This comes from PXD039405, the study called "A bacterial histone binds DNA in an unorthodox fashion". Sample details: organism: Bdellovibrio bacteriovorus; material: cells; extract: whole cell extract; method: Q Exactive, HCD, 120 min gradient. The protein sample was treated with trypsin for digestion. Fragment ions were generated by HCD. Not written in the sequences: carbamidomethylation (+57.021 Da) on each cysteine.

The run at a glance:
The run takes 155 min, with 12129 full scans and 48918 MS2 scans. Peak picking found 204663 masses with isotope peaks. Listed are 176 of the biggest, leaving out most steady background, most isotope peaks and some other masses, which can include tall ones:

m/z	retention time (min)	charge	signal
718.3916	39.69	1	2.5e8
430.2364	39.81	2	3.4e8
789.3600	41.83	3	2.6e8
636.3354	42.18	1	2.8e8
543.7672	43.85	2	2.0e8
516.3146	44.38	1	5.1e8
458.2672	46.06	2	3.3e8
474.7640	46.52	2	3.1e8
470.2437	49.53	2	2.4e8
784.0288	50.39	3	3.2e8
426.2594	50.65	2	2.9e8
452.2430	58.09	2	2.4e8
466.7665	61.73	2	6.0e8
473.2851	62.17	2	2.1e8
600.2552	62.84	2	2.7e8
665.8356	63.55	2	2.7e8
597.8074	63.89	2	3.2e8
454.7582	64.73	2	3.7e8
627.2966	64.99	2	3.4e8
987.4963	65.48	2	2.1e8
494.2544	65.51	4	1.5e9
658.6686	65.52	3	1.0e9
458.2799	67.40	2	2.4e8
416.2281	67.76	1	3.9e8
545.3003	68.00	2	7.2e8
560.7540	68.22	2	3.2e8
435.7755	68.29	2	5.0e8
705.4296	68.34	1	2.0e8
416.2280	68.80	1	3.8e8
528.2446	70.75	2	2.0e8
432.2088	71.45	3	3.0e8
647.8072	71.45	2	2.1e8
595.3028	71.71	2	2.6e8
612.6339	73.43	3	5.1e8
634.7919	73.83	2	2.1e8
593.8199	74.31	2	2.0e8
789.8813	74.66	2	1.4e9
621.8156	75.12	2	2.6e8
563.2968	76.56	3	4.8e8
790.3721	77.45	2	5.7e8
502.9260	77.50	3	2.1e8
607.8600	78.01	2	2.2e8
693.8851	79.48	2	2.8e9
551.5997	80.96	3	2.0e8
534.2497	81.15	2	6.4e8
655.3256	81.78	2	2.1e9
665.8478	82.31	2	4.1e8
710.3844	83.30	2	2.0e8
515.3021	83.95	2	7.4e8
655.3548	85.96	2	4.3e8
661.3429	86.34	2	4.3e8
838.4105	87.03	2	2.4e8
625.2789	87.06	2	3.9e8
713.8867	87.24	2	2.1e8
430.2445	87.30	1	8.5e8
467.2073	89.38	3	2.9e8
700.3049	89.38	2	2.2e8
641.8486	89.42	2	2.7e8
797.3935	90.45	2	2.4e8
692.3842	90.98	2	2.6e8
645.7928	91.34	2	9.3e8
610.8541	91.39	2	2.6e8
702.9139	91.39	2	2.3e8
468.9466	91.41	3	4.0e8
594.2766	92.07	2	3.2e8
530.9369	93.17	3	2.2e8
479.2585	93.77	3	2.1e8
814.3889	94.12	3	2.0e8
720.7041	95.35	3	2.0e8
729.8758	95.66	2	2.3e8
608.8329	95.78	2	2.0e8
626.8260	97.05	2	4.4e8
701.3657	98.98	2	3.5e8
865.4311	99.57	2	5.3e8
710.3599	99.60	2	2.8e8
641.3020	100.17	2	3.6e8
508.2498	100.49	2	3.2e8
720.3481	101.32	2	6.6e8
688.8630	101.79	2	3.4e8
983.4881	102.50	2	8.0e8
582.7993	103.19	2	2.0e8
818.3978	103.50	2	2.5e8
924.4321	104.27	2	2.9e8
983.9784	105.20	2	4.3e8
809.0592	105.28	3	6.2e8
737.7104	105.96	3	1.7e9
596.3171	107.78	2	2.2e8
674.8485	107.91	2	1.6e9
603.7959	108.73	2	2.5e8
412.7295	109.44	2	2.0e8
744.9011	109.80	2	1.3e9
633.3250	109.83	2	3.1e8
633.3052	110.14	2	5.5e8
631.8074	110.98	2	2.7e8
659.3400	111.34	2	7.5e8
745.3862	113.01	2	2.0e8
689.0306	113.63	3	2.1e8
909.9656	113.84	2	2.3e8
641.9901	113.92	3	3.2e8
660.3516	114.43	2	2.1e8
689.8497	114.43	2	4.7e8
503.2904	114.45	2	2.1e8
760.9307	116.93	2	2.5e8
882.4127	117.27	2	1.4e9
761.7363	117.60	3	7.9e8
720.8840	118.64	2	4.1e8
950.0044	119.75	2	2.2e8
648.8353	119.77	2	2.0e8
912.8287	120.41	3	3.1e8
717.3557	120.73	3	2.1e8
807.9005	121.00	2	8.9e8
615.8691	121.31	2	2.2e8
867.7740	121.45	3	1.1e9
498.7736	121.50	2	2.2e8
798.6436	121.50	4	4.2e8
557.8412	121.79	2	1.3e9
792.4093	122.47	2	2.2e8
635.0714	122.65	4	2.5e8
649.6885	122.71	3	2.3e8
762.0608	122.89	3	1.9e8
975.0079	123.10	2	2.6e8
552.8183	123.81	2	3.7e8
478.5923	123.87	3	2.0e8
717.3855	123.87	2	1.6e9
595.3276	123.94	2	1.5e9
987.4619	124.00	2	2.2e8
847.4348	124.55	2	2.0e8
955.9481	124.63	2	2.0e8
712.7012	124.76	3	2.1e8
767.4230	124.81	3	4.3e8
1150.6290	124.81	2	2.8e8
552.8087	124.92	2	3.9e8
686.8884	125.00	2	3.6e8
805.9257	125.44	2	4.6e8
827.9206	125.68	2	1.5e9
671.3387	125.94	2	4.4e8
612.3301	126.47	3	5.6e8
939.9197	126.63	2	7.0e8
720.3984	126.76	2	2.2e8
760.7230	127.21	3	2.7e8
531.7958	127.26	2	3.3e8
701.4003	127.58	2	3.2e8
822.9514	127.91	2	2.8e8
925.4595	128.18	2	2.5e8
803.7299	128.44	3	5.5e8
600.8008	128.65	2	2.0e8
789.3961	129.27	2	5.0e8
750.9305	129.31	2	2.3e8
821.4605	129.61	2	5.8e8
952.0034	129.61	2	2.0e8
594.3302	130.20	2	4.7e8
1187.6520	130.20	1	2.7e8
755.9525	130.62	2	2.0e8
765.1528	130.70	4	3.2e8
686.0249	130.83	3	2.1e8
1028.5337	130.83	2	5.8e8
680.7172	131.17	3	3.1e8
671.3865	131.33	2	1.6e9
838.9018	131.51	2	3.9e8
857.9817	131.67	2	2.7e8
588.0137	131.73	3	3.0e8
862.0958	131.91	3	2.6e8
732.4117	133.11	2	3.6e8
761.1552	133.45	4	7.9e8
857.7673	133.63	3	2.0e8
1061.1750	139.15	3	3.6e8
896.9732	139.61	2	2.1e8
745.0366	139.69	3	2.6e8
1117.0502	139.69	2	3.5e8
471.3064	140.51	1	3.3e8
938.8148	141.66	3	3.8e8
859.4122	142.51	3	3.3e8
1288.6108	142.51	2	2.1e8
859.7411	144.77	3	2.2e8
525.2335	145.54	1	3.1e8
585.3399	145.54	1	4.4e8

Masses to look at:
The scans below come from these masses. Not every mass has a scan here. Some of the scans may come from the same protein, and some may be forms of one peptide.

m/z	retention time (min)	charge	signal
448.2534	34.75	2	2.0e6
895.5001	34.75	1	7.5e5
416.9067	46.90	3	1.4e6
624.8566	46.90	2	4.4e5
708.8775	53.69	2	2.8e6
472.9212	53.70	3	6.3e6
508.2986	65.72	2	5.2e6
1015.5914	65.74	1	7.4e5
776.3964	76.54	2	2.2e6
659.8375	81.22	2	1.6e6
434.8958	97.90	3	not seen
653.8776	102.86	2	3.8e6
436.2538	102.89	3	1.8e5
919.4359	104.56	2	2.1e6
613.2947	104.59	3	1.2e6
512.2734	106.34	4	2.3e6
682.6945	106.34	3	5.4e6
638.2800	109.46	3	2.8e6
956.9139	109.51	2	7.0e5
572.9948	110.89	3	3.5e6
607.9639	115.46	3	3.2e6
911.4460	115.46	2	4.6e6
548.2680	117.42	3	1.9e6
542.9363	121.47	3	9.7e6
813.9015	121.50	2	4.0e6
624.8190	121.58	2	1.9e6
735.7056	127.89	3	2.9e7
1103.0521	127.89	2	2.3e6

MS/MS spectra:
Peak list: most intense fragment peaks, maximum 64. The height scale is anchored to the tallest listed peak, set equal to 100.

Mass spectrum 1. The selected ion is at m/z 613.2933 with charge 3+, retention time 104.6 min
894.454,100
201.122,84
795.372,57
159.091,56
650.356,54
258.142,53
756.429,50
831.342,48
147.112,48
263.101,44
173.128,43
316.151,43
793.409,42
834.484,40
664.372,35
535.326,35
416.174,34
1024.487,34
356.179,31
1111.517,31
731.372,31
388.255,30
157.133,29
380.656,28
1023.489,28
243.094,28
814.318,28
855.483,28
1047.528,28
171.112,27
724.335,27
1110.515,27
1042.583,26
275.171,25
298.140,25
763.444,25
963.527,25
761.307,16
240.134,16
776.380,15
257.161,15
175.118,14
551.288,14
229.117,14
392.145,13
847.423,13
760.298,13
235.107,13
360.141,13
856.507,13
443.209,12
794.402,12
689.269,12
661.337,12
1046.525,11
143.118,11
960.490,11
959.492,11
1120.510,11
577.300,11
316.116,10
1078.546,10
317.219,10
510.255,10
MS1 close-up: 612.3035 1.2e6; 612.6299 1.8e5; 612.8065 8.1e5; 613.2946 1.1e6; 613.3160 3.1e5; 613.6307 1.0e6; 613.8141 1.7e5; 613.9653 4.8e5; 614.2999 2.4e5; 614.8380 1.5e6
Ions assigned: 894.45 = y7; 258.14 = y2-NH3; 831.34 = b9; 147.11 = y1; 793.41 = y6; 664.37 = y5; 535.33 = y4; 1111.52 = b12-CH4SO+i; 388.26 = y3; 814.32 = b9-NH3; 1110.52 = b12-CH4SO; 275.17 = y2; 776.38 = y6-NH3; 257.16 = y2-H2O; 760.30 = b8; 360.14 = int TEE
Possible peptides: {"AANNM(+15.99)GANAITEEFLQK": "45%", "AANNM(+15.99)GANALTEEFLQK": "45%"}
Mass alone cannot separate the I and L versions.

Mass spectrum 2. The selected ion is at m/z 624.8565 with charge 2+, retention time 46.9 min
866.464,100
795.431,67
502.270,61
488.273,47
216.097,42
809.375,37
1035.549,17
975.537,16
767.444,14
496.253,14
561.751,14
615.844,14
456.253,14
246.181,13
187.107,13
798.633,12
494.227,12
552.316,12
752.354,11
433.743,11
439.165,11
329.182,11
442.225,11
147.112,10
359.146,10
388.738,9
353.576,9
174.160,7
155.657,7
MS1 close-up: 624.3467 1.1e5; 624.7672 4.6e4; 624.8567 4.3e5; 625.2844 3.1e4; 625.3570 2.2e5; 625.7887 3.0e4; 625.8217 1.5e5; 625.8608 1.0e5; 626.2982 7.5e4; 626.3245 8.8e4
Ions assigned: 866.46 = b8; 795.43 = b7; 502.27 = b9^2; 615.84 = parent-H2O^2; 456.25 = b4; 246.18 = y2; 433.74 = b8^2; 147.11 = y1
Possible peptides: {"GRLEPIEAHVK": "98%"}

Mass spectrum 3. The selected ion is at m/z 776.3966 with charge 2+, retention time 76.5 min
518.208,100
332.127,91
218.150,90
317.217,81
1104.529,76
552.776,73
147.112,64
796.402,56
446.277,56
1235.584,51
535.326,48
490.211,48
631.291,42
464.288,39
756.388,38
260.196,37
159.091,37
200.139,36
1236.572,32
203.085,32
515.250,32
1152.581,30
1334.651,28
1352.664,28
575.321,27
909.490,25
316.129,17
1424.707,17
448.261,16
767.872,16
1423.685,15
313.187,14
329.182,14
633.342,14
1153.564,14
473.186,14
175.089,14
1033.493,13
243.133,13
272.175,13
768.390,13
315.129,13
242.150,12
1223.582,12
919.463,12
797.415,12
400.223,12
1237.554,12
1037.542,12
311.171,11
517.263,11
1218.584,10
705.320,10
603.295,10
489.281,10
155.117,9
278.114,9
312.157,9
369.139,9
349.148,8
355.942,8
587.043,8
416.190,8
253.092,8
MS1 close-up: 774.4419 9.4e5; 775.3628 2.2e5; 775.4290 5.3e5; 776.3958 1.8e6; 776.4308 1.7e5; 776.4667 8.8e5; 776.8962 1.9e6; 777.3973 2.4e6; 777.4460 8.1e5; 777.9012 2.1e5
Ions assigned: 218.15 = y2; 317.22 = y3; 1104.53 = b10; 552.78 = b10^2; 147.11 = y1; 796.40 = y7; 1235.58 = b11; 756.39 = b7; 200.14 = b2; 203.09 = int AM; 515.25 = b5; 1152.58 = y10; 1334.65 = b12; 1352.66 = y12; 909.49 = y8; 448.26 = y4; 767.87 = parent-NH3^2; 1423.69 = y13; 329.18 = b3; 633.34 = y6; 175.09 = int AM-CO; 1033.49 = b9; 315.13 = int ADQ; 242.15 = int QI; 919.46 = b8; 400.22 = b4; 1037.54 = y9; 311.17 = b3-H2O; 603.30 = y11-H2O^2; 278.11 = int YN; 312.16 = b3-NH3; 349.15 = int YNA
Possible peptides: {"KAEADQIYNAMVAK": "99%"}

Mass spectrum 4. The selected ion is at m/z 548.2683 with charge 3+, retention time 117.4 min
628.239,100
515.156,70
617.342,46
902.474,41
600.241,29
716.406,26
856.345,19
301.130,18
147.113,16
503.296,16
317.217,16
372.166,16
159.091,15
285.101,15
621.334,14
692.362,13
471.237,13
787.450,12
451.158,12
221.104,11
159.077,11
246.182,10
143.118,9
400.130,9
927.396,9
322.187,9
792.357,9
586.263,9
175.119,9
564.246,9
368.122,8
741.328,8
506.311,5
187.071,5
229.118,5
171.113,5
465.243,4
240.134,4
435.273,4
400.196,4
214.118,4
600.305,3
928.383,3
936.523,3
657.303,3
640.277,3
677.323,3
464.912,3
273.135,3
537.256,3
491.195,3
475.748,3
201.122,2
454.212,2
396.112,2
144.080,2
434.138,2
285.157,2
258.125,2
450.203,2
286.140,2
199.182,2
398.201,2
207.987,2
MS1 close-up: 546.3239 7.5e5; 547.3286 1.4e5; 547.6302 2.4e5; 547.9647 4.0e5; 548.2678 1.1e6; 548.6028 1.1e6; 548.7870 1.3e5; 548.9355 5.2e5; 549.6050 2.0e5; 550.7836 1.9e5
Ions assigned: 628.24 = b5; 515.16 = b4; 617.34 = y5; 902.47 = y8; 600.24 = a5; 716.41 = y6; 856.35 = b7; 301.13 = int NW; 147.11 = y1; 503.30 = y4; 317.22 = y3; 372.17 = int NWA; 159.09 = immonium W; 285.10 = b2; 471.24 = int AVNW; 787.45 = y7; 451.16 = b4-CH4SO; 221.10 = b2-CH4SO; 159.08 = int DA-CO; 246.18 = y2; 143.12 = int AV-CO; 400.13 = b3; 927.40 = b8; 792.36 = b7-CH4SO; 564.25 = b5-CH4SO; 368.12 = int HDD; 741.33 = b6; 187.07 = int DA; 229.12 = int DL; 171.11 = int AV; 400.20 = int VNW; 214.12 = int VN; 600.31 = y5-NH3; 677.32 = b6-CH4SO; 273.14 = int NW-CO; 201.12 = int DL-CO; 285.16 = int AVN; 258.13 = int WA; 286.14 = int DAV
Possible peptides: {"M(+15.99)HDDLIDAVNWAVK": "99%"}

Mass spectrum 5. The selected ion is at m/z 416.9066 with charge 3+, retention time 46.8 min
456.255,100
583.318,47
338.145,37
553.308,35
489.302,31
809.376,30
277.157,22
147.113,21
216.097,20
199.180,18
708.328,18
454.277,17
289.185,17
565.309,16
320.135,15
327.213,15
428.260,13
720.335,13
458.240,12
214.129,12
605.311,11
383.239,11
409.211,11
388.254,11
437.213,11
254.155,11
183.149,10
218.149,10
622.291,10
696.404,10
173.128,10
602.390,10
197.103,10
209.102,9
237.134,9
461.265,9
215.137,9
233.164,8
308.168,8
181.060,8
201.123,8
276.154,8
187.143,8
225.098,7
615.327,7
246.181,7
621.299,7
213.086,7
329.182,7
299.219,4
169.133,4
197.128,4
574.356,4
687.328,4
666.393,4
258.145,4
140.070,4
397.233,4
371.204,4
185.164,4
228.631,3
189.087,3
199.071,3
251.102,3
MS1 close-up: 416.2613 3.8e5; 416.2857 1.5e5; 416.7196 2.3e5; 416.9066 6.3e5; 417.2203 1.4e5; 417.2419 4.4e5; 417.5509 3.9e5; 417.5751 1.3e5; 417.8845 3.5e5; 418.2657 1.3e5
The same neutral mass as scan 2, at another charge and at about the same time. The peaks in common include that scan's b4, y1 and y2.
Ions assigned: 456.26 = b4; 583.32 = y5; 338.15 = int EAH; 553.31 = b5; 277.16 = b5^2; 147.11 = y1; 454.28 = y4; 565.31 = y5-H2O; 320.14 = int EAH-H2O; 327.21 = b3; 428.26 = a4; 214.13 = b2; 383.24 = y3; 437.21 = int EAHV; 696.40 = y6; 197.10 = b2-NH3; 209.10 = int AH; 237.13 = int HV; 308.17 = y8^3; 246.18 = y2; 299.22 = a3; 666.39 = b6; 397.23 = y7^2; 228.63 = b4^2
Possible peptides: {"GRLEPIEAHVK": "99%"}
Probable second peptide in the scan: ETITVAAK, charge 2, m/z 416.74; its peaks: 218.15 = y2; 289.19 = y3; 388.25 = y4; 489.30 = y5; 602.39 = y6

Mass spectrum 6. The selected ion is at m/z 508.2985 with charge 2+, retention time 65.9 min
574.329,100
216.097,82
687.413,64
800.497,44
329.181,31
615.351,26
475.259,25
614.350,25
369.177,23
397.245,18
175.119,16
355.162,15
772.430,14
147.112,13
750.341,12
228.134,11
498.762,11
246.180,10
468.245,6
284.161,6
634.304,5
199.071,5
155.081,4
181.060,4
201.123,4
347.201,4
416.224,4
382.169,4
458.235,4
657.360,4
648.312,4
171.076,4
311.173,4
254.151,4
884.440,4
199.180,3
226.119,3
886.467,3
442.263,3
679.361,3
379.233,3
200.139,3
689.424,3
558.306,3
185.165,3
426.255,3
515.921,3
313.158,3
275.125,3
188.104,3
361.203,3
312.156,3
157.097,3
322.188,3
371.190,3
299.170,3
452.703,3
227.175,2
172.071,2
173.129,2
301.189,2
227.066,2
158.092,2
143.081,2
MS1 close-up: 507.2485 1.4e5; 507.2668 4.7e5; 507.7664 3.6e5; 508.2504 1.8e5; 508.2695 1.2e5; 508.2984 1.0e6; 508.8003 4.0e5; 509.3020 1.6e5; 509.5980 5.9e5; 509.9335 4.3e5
Ions assigned: 574.33 = y5; 216.10 = b2; 687.41 = y6; 800.50 = y7; 329.18 = b3; 475.26 = y4; 175.12 = y1; 228.13 = int NL; 199.07 = b2-NH3; 347.20 = y3; 458.24 = y4-NH3; 311.17 = b3-H2O; 199.18 = int LI-CO; 442.26 = b4; 200.14 = int NL-CO; 188.10 = a2; 312.16 = b3-NH3; 299.17 = int VQA; 227.18 = int LI; 301.19 = a3; 158.09 = y1-NH3
Possible peptides: {"TNLIVQATR": "99%"}

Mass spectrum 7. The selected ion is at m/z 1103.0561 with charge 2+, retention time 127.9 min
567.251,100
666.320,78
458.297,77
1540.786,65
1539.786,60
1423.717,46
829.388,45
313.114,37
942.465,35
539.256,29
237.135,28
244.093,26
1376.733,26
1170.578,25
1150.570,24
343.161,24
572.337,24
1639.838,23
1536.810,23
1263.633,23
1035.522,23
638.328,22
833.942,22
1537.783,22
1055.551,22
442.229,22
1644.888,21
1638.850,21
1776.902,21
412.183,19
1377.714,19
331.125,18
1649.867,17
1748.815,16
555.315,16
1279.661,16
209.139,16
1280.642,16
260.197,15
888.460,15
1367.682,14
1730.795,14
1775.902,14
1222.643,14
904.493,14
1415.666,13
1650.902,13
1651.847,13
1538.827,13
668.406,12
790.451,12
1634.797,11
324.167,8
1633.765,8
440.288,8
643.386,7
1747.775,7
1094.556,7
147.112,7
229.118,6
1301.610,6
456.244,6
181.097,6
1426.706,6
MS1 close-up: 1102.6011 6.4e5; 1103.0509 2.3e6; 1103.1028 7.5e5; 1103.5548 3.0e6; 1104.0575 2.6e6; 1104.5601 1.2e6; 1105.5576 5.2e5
Ions assigned: 567.25 = b5; 666.32 = b6; 458.30 = y4; 1540.79 = y13+i; 1539.79 = y13; 829.39 = b7; 313.11 = b3-H2O; 942.47 = b8; 539.26 = a5; 237.14 = int VH; 244.09 = b2; 1376.73 = y12; 1170.58 = b10; 1150.57 = y10; 572.34 = y5; 1263.63 = y11; 1035.52 = y9; 638.33 = a6; 1055.55 = b9; 1638.85 = y14; 1776.90 = y15+i; 412.18 = b4-H2O; 331.13 = b3; 555.32 = y5-NH3; 209.14 = int VH-CO; 260.20 = y2; 888.46 = y15^2; 1730.80 = b15-NH3; 1775.90 = y15; 904.49 = y8; 1415.67 = b12; 790.45 = y7; 324.17 = int SVH; 1633.77 = b14; 440.29 = y4-H2O; 643.39 = y6; 1094.56 = parent-NH3^2; 147.11 = y1; 1301.61 = b11
Possible peptides: {"DQSVHVYLLDMNFANPTIK": "99%"}
Probable second peptide in the scan: VENVIIIGSGPAGLTSAIYSSR, charge 2, m/z 1102.60; its peaks: 229.12 = b2; 343.16 = b3; 442.23 = b4; 1222.64 = y12; 1279.66 = y13; 1423.72 = y15; 1536.81 = y16

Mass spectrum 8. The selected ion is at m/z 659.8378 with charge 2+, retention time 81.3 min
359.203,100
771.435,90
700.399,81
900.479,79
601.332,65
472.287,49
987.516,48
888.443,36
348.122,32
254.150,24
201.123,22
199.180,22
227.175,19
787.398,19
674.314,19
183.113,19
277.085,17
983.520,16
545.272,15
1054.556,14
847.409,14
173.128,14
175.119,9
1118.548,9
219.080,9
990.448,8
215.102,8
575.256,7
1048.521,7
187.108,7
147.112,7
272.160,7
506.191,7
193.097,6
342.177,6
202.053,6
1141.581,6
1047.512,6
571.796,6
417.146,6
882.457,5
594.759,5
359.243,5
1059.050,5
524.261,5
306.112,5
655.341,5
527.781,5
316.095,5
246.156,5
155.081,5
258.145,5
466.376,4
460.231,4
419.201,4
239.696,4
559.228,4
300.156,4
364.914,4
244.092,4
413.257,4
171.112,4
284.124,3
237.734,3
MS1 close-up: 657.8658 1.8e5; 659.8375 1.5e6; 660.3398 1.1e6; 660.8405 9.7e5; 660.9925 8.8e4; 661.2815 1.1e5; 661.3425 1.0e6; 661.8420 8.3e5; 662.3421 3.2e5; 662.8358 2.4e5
Ions assigned: 359.20 = y3; 771.44 = y7; 700.40 = y6; 900.48 = y8; 601.33 = y5; 472.29 = y4; 348.12 = int AM(+15.99)E; 254.15 = b3-H2O; 201.12 = b2; 183.11 = b2-H2O; 277.09 = int M(+15.99)E; 983.52 = y9-CH4SO; 1054.56 = y10-CH4SO; 173.13 = a2; 175.12 = y1; 1118.55 = y10; 219.08 = int AM(+15.99); 1048.52 = y9+i; 272.16 = b3; 342.18 = y3-NH3; 1141.58 = y11-CH4SO; 1047.51 = y9; 524.26 = y9^2; 306.11 = int SAM(+15.99); 300.16 = int EAV; 171.11 = int AV
Possible peptides: {"LSAM(+15.99)EAVEIPSR": "99%"}

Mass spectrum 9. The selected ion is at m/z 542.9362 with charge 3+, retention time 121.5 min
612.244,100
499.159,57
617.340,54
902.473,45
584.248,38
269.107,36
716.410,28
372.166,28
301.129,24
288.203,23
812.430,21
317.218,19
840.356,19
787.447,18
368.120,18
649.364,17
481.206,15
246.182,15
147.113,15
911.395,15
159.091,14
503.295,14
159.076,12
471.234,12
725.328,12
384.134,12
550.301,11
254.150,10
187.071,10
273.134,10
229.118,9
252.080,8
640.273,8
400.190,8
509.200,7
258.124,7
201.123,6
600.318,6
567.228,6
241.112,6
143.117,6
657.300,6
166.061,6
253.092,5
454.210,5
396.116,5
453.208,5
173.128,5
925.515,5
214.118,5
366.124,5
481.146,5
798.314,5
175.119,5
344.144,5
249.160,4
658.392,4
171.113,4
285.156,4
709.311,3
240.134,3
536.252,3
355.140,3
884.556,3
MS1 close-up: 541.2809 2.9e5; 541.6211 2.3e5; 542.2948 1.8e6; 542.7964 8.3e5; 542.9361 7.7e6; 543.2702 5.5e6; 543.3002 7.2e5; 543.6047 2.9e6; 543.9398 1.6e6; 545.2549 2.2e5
Relative to scan 4, the neutral mass is about 16.00 Da lighter. Recurring here: scan 4's y1, y2, y3, y4, y5, y6, y7 and y8. Shifted by that mass: scan 4's b2 to 269.11, b3 to 384.13, b4 to 499.16, b5 to 612.24, b6 to 725.33.
Ions assigned: 612.24 = b5; 499.16 = b4; 617.34 = y5; 902.47 = y8; 584.25 = a5; 269.11 = b2; 716.41 = y6; 372.17 = int NWA; 301.13 = int NW; 317.22 = y3; 840.36 = b7; 787.45 = y7; 368.12 = int HDD; 481.21 = int HDDL; 246.18 = y2; 147.11 = y1; 911.40 = b8; 159.09 = immonium W; 503.30 = y4; 159.08 = int DA-CO; 471.23 = int AVNW; 725.33 = b6; 384.13 = b3; 187.07 = int DA; 273.13 = int NW-CO; 229.12 = int DL; 258.12 = int WA; 201.12 = int DL-CO; 600.32 = y5-NH3; 241.11 = a2; 143.12 = int AV-CO; 253.09 = int HD; 214.12 = int VN; 366.12 = b3-H2O; 481.15 = b4-H2O; 344.14 = int DDL; 171.11 = int AV; 285.16 = int AVN
Possible peptides: {"MHDDLIDAVNWAVK": "99%"}

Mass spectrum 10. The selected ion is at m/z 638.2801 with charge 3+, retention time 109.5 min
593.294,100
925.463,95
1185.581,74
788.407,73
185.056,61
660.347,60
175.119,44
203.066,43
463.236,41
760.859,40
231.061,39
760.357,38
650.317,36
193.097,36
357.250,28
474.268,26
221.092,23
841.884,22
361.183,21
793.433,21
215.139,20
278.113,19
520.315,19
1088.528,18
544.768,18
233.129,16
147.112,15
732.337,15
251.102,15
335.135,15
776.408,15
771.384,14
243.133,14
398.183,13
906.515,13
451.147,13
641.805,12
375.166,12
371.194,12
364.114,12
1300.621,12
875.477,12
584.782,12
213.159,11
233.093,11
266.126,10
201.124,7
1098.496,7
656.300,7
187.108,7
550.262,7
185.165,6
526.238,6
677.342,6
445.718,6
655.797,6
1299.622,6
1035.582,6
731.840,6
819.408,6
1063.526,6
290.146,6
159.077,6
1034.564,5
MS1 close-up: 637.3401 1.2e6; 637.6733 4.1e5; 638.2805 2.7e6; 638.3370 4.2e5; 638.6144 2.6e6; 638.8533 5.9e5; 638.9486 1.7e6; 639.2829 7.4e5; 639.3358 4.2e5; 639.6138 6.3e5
Ions assigned: 593.29 = y9^2; 925.46 = y7; 1185.58 = y9; 788.41 = y6; 660.35 = y5; 175.12 = y1; 203.07 = a2; 463.24 = y7^2; 760.86 = y12^2+i; 231.06 = b2; 760.36 = y12^2; 650.32 = y10^2; 193.10 = int YG-CO; 474.27 = y4; 221.09 = int YG; 841.88 = y13^2; 361.18 = y3; 278.11 = int YN; 1088.53 = y8; 544.77 = y8^2; 335.14 = int GYN; 771.38 = y6-NH3; 398.18 = int PYH; 451.15 = b4; 641.81 = y10-NH3^2; 375.17 = int YNP; 584.78 = y9-NH3^2; 266.13 = int HQ; 526.24 = int PYHQ; 1299.62 = y10; 731.84 = y11^2; 290.15 = y2
Possible peptides: {"DDYGYNPYHQWLADR": "99%"}

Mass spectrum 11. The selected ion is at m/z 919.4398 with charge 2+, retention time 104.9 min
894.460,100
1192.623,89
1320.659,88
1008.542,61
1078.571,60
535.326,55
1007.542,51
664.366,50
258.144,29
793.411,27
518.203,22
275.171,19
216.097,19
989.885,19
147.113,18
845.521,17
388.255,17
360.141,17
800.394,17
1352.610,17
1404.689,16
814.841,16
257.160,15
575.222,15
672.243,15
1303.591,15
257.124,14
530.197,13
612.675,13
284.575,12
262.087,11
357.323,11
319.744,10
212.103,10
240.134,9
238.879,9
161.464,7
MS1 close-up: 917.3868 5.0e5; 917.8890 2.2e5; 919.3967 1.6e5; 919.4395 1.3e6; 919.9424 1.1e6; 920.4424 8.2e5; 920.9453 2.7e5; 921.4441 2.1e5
Ions assigned: 894.46 = y7; 1192.62 = y10; 1008.54 = y8+i; 1078.57 = y9; 535.33 = y4; 1007.54 = y8; 664.37 = y5; 258.14 = y2-NH3; 793.41 = y6; 518.20 = b5; 275.17 = y2; 147.11 = y1; 388.26 = y3; 360.14 = int TEE; 257.16 = y2-H2O; 575.22 = b6; 257.12 = b3; 262.09 = int NM(+15.99)
Possible peptides: {"AANNM(+15.99)GANAITEEFLQK": "50%", "AANNM(+15.99)GANALTEEFLQK": "50%"}
Mass alone cannot separate the I and L versions.

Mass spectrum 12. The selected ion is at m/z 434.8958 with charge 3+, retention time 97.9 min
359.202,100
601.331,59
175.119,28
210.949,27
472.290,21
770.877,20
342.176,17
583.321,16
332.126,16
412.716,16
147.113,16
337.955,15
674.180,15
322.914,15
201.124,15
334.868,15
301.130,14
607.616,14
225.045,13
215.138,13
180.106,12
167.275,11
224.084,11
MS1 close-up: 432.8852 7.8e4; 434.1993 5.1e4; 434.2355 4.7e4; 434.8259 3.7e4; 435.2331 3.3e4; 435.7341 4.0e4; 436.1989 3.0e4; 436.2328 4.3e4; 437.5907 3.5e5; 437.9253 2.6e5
Against scan 8, this peptide measures about 16.00 Da lighter. The peaks in common include that scan's b2, y1, y3, y4 and y5.
Ions assigned: 359.20 = y3; 601.33 = y5; 175.12 = y1; 472.29 = y4; 342.18 = y3-NH3; 583.32 = y5-H2O; 332.13 = int AME; 201.12 = b2; 180.11 = y3^2
Possible peptides: {"LSAMEAVEIPSR": "90%"}

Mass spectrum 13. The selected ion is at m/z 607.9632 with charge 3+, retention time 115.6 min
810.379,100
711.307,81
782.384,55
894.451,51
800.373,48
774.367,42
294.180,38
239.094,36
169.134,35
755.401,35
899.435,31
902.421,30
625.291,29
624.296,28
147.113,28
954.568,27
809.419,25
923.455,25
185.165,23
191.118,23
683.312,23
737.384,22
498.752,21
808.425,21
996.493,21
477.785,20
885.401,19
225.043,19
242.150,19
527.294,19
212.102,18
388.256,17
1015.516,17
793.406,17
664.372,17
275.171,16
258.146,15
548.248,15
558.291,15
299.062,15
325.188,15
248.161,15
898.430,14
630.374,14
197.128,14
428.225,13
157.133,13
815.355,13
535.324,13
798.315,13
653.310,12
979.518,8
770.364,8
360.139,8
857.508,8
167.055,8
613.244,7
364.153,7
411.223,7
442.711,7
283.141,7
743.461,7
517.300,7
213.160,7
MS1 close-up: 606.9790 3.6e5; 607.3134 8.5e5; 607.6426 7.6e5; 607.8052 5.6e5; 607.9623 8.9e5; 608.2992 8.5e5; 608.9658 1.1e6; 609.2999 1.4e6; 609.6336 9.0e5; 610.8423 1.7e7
Ions assigned: 894.45 = y7; 774.37 = y14-H2O^2; 147.11 = y1; 388.26 = y3; 793.41 = y6; 664.37 = y5; 275.17 = y2; 258.15 = y2-NH3; 815.36 = b9; 535.32 = y4; 798.32 = b9-NH3; 613.24 = b7-NH3
Possible peptides: {"AANNMGANAITEEFLQK": "50%", "AANNMGANALTEEFLQK": "50%"}
Mass alone cannot separate the I and L versions.
Probable second peptide in the scan: IVNAADDAAGLAISENFK, charge 3, m/z 606.98; its peaks: 213.16 = b2; 294.18 = y2; 624.30 = y5; 737.38 = y6; 770.36 = b8; 808.43 = y7; 898.43 = b10

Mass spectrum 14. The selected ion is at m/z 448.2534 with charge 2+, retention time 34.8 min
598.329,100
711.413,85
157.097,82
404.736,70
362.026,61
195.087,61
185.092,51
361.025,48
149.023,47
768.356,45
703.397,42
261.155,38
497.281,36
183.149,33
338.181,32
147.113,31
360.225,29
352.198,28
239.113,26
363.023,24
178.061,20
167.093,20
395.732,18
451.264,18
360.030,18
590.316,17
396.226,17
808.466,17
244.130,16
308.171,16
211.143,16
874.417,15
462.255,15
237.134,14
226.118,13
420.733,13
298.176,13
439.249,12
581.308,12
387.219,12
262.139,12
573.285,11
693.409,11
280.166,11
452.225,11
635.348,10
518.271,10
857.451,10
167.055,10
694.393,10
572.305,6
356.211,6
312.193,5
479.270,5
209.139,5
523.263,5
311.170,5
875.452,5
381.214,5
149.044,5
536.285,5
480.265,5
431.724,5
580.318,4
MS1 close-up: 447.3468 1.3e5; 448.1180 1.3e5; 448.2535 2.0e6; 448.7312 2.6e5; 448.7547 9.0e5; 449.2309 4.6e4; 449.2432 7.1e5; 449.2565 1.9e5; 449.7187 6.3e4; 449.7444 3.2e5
Ions assigned: 598.33 = y5; 711.41 = y6; 157.10 = a2; 404.74 = y7^2; 185.09 = b2; 261.16 = y2; 497.28 = y4; 183.15 = int PL-CO; 338.18 = int THV; 147.11 = y1; 360.23 = y3; 352.20 = int LTH; 239.11 = int TH; 395.73 = y7-H2O^2; 451.26 = int LTHV; 396.23 = y7-NH3^2; 808.47 = y7; 244.13 = y2-NH3; 211.14 = int PL; 237.13 = int HV; 298.18 = b3; 439.25 = parent-H2O^2; 581.31 = y5-NH3; 693.41 = y6-H2O; 280.17 = b3-H2O; 452.23 = int THVN; 635.35 = b6; 518.27 = b5-H2O; 694.39 = y6-NH3; 356.21 = y6^2; 312.19 = int PLT; 479.27 = y4-H2O; 209.14 = int HV-CO; 381.21 = b4-H2O; 536.29 = b5; 580.32 = y5-H2O
Possible peptides: {"SPLTHVNK": "99%"}
Probable second peptide in the scan: GHIQSLDK, charge 2, m/z 449.24; its peaks: 195.09 = b2; 262.14 = y2; 308.17 = b3; 462.26 = y4; 523.26 = b5; 590.32 = y5; 703.40 = y6

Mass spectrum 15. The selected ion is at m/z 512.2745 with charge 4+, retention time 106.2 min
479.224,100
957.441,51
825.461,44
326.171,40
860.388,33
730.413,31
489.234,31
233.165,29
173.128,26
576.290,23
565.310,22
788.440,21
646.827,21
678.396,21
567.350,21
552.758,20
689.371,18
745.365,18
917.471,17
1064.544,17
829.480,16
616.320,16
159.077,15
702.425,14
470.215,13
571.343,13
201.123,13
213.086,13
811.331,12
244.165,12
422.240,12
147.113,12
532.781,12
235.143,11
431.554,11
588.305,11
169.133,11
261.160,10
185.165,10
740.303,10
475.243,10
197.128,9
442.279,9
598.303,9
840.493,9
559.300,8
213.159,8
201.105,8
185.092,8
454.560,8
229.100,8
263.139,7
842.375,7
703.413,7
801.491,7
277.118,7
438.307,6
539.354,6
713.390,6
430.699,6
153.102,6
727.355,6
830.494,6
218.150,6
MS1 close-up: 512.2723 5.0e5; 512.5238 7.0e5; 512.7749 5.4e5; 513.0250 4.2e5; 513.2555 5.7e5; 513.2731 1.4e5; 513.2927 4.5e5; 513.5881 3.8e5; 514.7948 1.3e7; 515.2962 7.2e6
Ions assigned: 479.22 = y9^2; 957.44 = y9; 326.17 = int PVE; 860.39 = y8; 730.41 = b6; 489.23 = int PVEY; 567.35 = b5; 552.76 = y10^2; 745.37 = y7; 829.48 = b7; 616.32 = y6; 470.22 = y9-H2O^2; 201.12 = y2-NH3; 422.24 = y4; 147.11 = y1; 588.31 = int PVEYV; 559.30 = y5; 842.38 = y8-H2O; 801.49 = a7; 438.31 = b4; 539.35 = a5; 713.39 = b6-NH3; 430.70 = y8^2; 727.36 = y7-H2O; 218.15 = y2
Possible peptides: {"KIPVEYVLFPDEGHGFAK": "99%"}

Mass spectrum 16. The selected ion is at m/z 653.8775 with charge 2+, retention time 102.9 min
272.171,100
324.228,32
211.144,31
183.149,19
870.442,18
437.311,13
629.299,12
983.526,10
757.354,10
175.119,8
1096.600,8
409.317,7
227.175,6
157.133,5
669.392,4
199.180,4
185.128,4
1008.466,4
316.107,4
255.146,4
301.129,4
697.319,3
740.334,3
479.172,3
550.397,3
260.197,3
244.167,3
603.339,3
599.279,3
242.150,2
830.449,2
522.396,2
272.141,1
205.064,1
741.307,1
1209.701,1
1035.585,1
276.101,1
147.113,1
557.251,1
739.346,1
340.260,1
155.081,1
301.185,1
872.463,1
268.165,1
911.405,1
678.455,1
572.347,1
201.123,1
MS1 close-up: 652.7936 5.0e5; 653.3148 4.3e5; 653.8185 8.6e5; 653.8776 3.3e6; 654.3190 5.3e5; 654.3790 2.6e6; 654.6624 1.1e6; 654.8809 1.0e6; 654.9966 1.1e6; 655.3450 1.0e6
Ions assigned: 272.17 = y2; 324.23 = b3; 211.14 = b2; 183.15 = a2; 870.44 = y8; 437.31 = b4; 629.30 = y6; 983.53 = y9; 757.35 = y7; 175.12 = y1; 1096.60 = y10; 409.32 = a4; 227.18 = int LL; 199.18 = int LL-CO; 255.15 = y2-NH3; 740.33 = y7-NH3; 550.40 = b5; 242.15 = int LQ; 1209.70 = y11; 1035.59 = b10; 739.35 = y7-H2O; 340.26 = int LLI; 678.46 = b6
Possible peptides: {"PLLILQGANDPR": "99%"}

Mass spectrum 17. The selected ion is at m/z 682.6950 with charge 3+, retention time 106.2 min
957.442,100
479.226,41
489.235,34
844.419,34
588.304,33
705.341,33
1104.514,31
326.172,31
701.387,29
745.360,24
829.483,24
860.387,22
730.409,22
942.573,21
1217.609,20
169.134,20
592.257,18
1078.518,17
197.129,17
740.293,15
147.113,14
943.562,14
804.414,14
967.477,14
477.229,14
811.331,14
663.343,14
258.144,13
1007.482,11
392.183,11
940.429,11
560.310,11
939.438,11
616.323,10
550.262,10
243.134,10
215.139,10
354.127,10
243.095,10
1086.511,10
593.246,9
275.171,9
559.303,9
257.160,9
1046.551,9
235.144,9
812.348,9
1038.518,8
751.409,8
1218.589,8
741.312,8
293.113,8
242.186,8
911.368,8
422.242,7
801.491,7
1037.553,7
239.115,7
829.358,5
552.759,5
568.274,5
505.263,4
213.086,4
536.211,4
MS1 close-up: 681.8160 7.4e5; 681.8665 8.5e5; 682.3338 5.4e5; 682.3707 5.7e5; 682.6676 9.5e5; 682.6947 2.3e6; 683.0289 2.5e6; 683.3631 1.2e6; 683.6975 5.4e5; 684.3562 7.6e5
The same neutral mass as scan 15, at another charge and at about the same time. Shared peaks include scan 15's y4, y5, y6, y7, y8, y9, y9^2 and y10^2.
Ions assigned: 957.44 = y9; 479.23 = y9^2; 489.24 = int PVEY; 588.30 = int PVEYV; 1104.51 = y10; 326.17 = int PVE; 701.39 = int PVEYVL; 745.36 = y7; 829.48 = b7; 860.39 = y8; 730.41 = b6; 942.57 = b8; 1217.61 = y11; 169.13 = int PV-CO; 197.13 = int PV; 147.11 = y1; 804.41 = b14-NH3^2; 392.18 = int VEY; 940.43 = y9-NH3; 939.44 = y9-H2O; 616.32 = y6; 1086.51 = y10-H2O; 275.17 = b5-H2O^2; 559.30 = y5; 293.11 = int EY; 242.19 = b2; 422.24 = y4; 801.49 = a7; 552.76 = y10^2; 505.26 = int EYVL; 213.09 = int PD; 536.21 = int PDEGH
Possible peptides: {"KIPVEYVLFPDEGHGFAK": "98%"}

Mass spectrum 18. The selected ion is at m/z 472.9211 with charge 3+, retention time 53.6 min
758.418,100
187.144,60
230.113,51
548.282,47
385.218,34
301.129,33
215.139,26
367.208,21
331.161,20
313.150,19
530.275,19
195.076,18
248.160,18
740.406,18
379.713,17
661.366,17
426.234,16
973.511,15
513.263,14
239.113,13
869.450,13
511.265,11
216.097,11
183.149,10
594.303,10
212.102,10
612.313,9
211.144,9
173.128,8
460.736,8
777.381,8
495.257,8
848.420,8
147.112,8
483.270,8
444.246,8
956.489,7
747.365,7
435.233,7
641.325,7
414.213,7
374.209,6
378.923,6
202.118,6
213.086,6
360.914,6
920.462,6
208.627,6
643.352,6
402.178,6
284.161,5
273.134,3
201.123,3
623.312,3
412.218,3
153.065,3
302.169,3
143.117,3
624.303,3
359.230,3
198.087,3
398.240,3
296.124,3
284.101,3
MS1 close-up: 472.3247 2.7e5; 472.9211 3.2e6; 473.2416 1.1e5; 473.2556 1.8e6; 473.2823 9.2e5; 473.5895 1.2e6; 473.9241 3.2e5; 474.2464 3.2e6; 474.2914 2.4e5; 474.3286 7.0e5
Ions assigned: 758.42 = y6; 187.14 = int TL-CO; 230.11 = b2; 548.28 = y4; 385.22 = y3; 301.13 = int YH; 215.14 = int TL; 367.21 = y3-H2O; 331.16 = b3; 313.15 = b3-H2O; 530.28 = y4-H2O; 248.16 = y2; 740.41 = y6-H2O; 379.71 = y6^2; 661.37 = y5; 426.23 = b4-H2O; 973.51 = y8; 513.26 = b5-H2O; 239.11 = int HT; 869.45 = y7-NH3; 511.27 = int PLYH; 216.10 = int SQ; 183.15 = int PL-CO; 212.10 = b2-H2O; 612.31 = int PLYHT; 211.14 = int PL; 173.13 = int LS-CO; 147.11 = y1; 444.25 = b4; 956.49 = y8-NH3; 435.23 = y7-NH3^2; 641.33 = b6-H2O; 414.21 = int LYH; 374.21 = int PLY; 202.12 = a2; 213.09 = b2-NH3; 643.35 = y5-H2O; 402.18 = int YHT; 284.16 = int TLS-H2O; 273.13 = int YH-CO; 201.12 = int LS; 302.17 = int TLS; 198.09 = int SQ-H2O
Possible peptides: {"TQTLSQPLYHTK": "99%"}

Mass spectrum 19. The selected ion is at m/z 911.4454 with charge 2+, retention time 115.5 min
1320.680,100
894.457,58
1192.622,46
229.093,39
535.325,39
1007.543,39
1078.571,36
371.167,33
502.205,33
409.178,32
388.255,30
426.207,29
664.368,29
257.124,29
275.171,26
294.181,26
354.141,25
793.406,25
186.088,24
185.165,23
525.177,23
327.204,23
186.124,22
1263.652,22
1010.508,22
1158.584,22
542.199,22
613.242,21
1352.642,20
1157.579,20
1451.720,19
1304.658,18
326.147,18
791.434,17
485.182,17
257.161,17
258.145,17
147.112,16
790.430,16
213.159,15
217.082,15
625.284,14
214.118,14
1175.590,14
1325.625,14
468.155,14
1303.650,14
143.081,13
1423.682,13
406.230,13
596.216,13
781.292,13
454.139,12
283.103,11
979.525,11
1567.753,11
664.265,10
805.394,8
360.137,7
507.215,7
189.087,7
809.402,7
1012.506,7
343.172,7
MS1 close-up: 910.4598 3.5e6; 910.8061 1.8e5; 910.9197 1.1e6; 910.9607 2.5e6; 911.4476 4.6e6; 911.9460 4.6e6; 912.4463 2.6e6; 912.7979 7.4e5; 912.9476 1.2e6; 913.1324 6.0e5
Ions assigned: 1320.68 = y12; 894.46 = y7; 1192.62 = y10; 229.09 = int NN; 535.33 = y4; 1007.54 = y8; 1078.57 = y9; 371.17 = b4; 502.21 = b5; 388.26 = y3; 664.37 = y5; 257.12 = b3; 275.17 = y2; 354.14 = b4-NH3; 793.41 = y6; 186.09 = int AN; 1263.65 = y11; 542.20 = b6-NH3; 613.24 = b7-NH3; 1451.72 = y13; 1304.66 = y12-NH3+i; 485.18 = b5-NH3; 257.16 = y2-H2O; 258.15 = y2-NH3; 147.11 = y1; 1175.59 = y10-NH3; 1303.65 = y12-NH3; 143.08 = b2; 360.14 = int TEE; 343.17 = a4
Possible peptides: {"AANNMGANAITEEFLQK": "50%", "AANNMGANALTEEFLQK": "50%"}
Mass alone cannot separate the I and L versions.

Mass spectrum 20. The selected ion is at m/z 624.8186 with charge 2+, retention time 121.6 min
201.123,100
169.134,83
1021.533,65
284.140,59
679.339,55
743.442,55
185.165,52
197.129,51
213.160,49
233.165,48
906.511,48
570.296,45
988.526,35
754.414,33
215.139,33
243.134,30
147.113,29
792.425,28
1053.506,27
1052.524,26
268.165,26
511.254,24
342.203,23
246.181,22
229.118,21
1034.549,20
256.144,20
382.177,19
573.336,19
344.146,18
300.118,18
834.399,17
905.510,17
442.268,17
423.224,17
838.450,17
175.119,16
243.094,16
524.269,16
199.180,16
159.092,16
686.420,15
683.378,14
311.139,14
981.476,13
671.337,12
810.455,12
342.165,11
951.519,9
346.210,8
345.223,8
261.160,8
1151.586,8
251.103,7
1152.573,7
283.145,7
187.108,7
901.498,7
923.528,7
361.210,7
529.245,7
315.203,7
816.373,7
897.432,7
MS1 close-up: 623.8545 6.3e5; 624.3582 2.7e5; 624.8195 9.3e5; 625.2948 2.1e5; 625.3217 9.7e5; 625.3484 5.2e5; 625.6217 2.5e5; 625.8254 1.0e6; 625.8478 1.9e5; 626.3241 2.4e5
Ions assigned: 169.13 = a2; 197.13 = b2; 147.11 = y1; 1052.52 = y8; 268.17 = b3; 246.18 = y2; 834.40 = y6; 524.27 = y4; 981.48 = y7; 671.34 = y5; 1151.59 = y9; 361.21 = y3
Possible peptides: {"PVAFYFYDVK": "99%"}

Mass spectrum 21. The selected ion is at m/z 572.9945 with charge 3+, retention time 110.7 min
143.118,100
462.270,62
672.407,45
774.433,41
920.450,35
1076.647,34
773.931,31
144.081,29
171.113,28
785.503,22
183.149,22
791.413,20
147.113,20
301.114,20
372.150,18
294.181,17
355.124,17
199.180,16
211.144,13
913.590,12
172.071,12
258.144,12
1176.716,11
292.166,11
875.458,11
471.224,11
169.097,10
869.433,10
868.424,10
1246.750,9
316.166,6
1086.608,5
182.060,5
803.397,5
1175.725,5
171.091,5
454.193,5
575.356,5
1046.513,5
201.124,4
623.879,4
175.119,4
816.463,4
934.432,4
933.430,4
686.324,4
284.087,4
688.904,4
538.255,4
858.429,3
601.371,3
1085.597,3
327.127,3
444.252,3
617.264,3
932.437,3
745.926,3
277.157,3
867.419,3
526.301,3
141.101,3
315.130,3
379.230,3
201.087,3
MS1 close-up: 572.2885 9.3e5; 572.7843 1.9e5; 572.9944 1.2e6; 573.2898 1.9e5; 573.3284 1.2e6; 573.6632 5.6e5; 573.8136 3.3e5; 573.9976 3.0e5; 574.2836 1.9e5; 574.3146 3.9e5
Ions assigned: 143.12 = a2; 462.27 = y4; 672.41 = y6; 774.43 = y14^2+i; 1076.65 = y9; 773.93 = y14^2; 171.11 = b2; 785.50 = y7; 183.15 = int LP-CO; 147.11 = y1; 301.11 = int GNE; 372.15 = int GNEA; 294.18 = y2; 211.14 = int LP; 913.59 = y8; 172.07 = int GN; 292.17 = int YK; 471.22 = b5; 169.10 = int PA; 1246.75 = y11; 316.17 = int PAF; 1175.73 = y10; 454.19 = b5-NH3; 575.36 = y5; 623.88 = y11^2; 277.16 = y2-NH3; 526.30 = int PLPAF; 141.10 = int PA-CO; 315.13 = int NEA; 201.09 = int EA
Possible peptides: {"AVGNEAVYKLPLPAFK": "99%"}

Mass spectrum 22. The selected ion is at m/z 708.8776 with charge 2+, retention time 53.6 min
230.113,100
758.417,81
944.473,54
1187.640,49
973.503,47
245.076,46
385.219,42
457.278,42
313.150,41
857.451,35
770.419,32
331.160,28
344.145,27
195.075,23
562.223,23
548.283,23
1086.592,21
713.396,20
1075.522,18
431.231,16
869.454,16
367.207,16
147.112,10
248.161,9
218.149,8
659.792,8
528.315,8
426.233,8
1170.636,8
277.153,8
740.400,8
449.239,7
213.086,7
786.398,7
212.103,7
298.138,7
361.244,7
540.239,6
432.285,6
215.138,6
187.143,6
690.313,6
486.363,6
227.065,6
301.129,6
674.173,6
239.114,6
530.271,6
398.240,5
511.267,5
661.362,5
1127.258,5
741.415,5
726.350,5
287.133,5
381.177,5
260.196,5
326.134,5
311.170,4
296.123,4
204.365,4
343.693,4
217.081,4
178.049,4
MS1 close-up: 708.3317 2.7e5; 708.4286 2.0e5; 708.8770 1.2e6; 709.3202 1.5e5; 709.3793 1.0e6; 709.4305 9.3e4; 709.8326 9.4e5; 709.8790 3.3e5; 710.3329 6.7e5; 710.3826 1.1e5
Same neutral mass as scan 18, at another charge and at about the same time. Recurring here: scan 18's b3, y1, y2, y3, y4, y5, y6 and y8.
Ions assigned: 230.11 = b2; 758.42 = y6; 1187.64 = y10; 973.50 = y8; 385.22 = y3; 313.15 = b3-H2O; 331.16 = b3; 548.28 = y4; 1086.59 = y9; 869.45 = y7-NH3; 367.21 = y3-H2O; 147.11 = y1; 248.16 = y2; 426.23 = b4-H2O; 277.15 = int LY; 740.40 = y6-H2O; 213.09 = b2-NH3; 212.10 = b2-H2O; 215.14 = int TL; 187.14 = int TL-CO; 301.13 = int YH; 239.11 = int HT; 530.27 = y4-H2O; 511.27 = int PLYH; 661.36 = y5
Possible peptides: {"TQTLSQPLYHTK": "99%"}
Probable second peptide in the scan: EDVMSSGGGAAPAAAK, charge 2, m/z 709.83; its peaks: 218.15 = y2; 245.08 = b2; 344.15 = b3; 457.28 = y5; 528.32 = y6; 713.40 = y9; 770.42 = y10; 857.45 = y11; 944.47 = y12; 1075.52 = y13

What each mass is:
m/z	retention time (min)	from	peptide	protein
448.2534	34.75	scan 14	SPLTHVNK	Dipeptidyl anminopeptidase (Q6MK90)
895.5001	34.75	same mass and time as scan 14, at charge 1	SPLTHVNK	Dipeptidyl anminopeptidase (Q6MK90)
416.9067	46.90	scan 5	GRLEPIEAHVK	Dipeptidyl anminopeptidase (Q6MK90)
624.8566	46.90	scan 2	GRLEPIEAHVK	Dipeptidyl anminopeptidase (Q6MK90)
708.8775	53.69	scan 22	TQTLSQPLYHTK	Dipeptidyl anminopeptidase (Q6MK90)
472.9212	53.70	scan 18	TQTLSQPLYHTK	Dipeptidyl anminopeptidase (Q6MK90)
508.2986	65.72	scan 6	TNLIVQATR	Uncharacterized protein (Q6MKZ7)
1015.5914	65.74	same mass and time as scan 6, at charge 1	TNLIVQATR	Uncharacterized protein (Q6MKZ7)
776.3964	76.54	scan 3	KAEADQIYNAMVAK	Dipeptidyl anminopeptidase (Q6MK90)
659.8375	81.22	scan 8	LSAM(+15.99)EAVEIPSR	Dipeptidyl anminopeptidase (Q6MK90)
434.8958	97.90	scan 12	LSAMEAVEIPSR	Dipeptidyl anminopeptidase (Q6MK90)
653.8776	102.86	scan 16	PLLILQGANDPR	Dipeptidyl anminopeptidase (Q6MK90)
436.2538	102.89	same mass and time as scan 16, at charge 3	PLLILQGANDPR	Dipeptidyl anminopeptidase (Q6MK90)
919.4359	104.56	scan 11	AANNM(+15.99)GANAITEEFLQK (I or L uncertain)	Dipeptidyl anminopeptidase (Q6MK90)
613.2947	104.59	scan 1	AANNM(+15.99)GANAITEEFLQK (I or L uncertain)	Dipeptidyl anminopeptidase (Q6MK90)
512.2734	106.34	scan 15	KIPVEYVLFPDEGHGFAK	Dipeptidyl anminopeptidase (Q6MK90)
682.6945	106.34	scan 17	KIPVEYVLFPDEGHGFAK	Dipeptidyl anminopeptidase (Q6MK90)
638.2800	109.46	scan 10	DDYGYNPYHQWLADR	Dipeptidyl anminopeptidase (Q6MK90)
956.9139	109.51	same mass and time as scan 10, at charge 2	DDYGYNPYHQWLADR	Dipeptidyl anminopeptidase (Q6MK90)
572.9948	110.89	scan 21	AVGNEAVYKLPLPAFK	Uncharacterized protein (Q6MKZ7)
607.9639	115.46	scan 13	AANNMGANAITEEFLQK (I or L uncertain)	Dipeptidyl anminopeptidase (Q6MK90)
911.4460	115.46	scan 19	AANNMGANAITEEFLQK (I or L uncertain)	Dipeptidyl anminopeptidase (Q6MK90)
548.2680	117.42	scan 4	M(+15.99)HDDLIDAVNWAVK	Dipeptidyl anminopeptidase (Q6MK90)
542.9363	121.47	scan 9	MHDDLIDAVNWAVK	Dipeptidyl anminopeptidase (Q6MK90)
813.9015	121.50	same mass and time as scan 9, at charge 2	MHDDLIDAVNWAVK	Dipeptidyl anminopeptidase (Q6MK90)
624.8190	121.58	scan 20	PVAFYFYDVK	Dipeptidyl anminopeptidase (Q6MK90)
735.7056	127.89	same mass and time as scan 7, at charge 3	DQSVHVYLLDMNFANPTIK	Uncharacterized protein (Q6MKZ7)
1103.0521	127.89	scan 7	DQSVHVYLLDMNFANPTIK	Uncharacterized protein (Q6MKZ7)

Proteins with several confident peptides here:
- Scans 1, 2, 3, 4, 5, 8, 9, 10, 11, 12, 13, 14, 15, 16, 17, 18, 19, 20 and 22: 11 peptides of Dipeptidyl anminopeptidase (Bd2519, Q6MK90). These scans cover residues 348-369, 378-389, 421-435, 466-479, 561-568, 572-583, 586-634 and 638-648 of its 659 residues.
- Scans 6, 7 and 21: 3 peptides of Uncharacterized protein (Bd2229, Q6MKZ7). These scans cover residues 44-62, 101-109 and 112-127 of its 142 residues.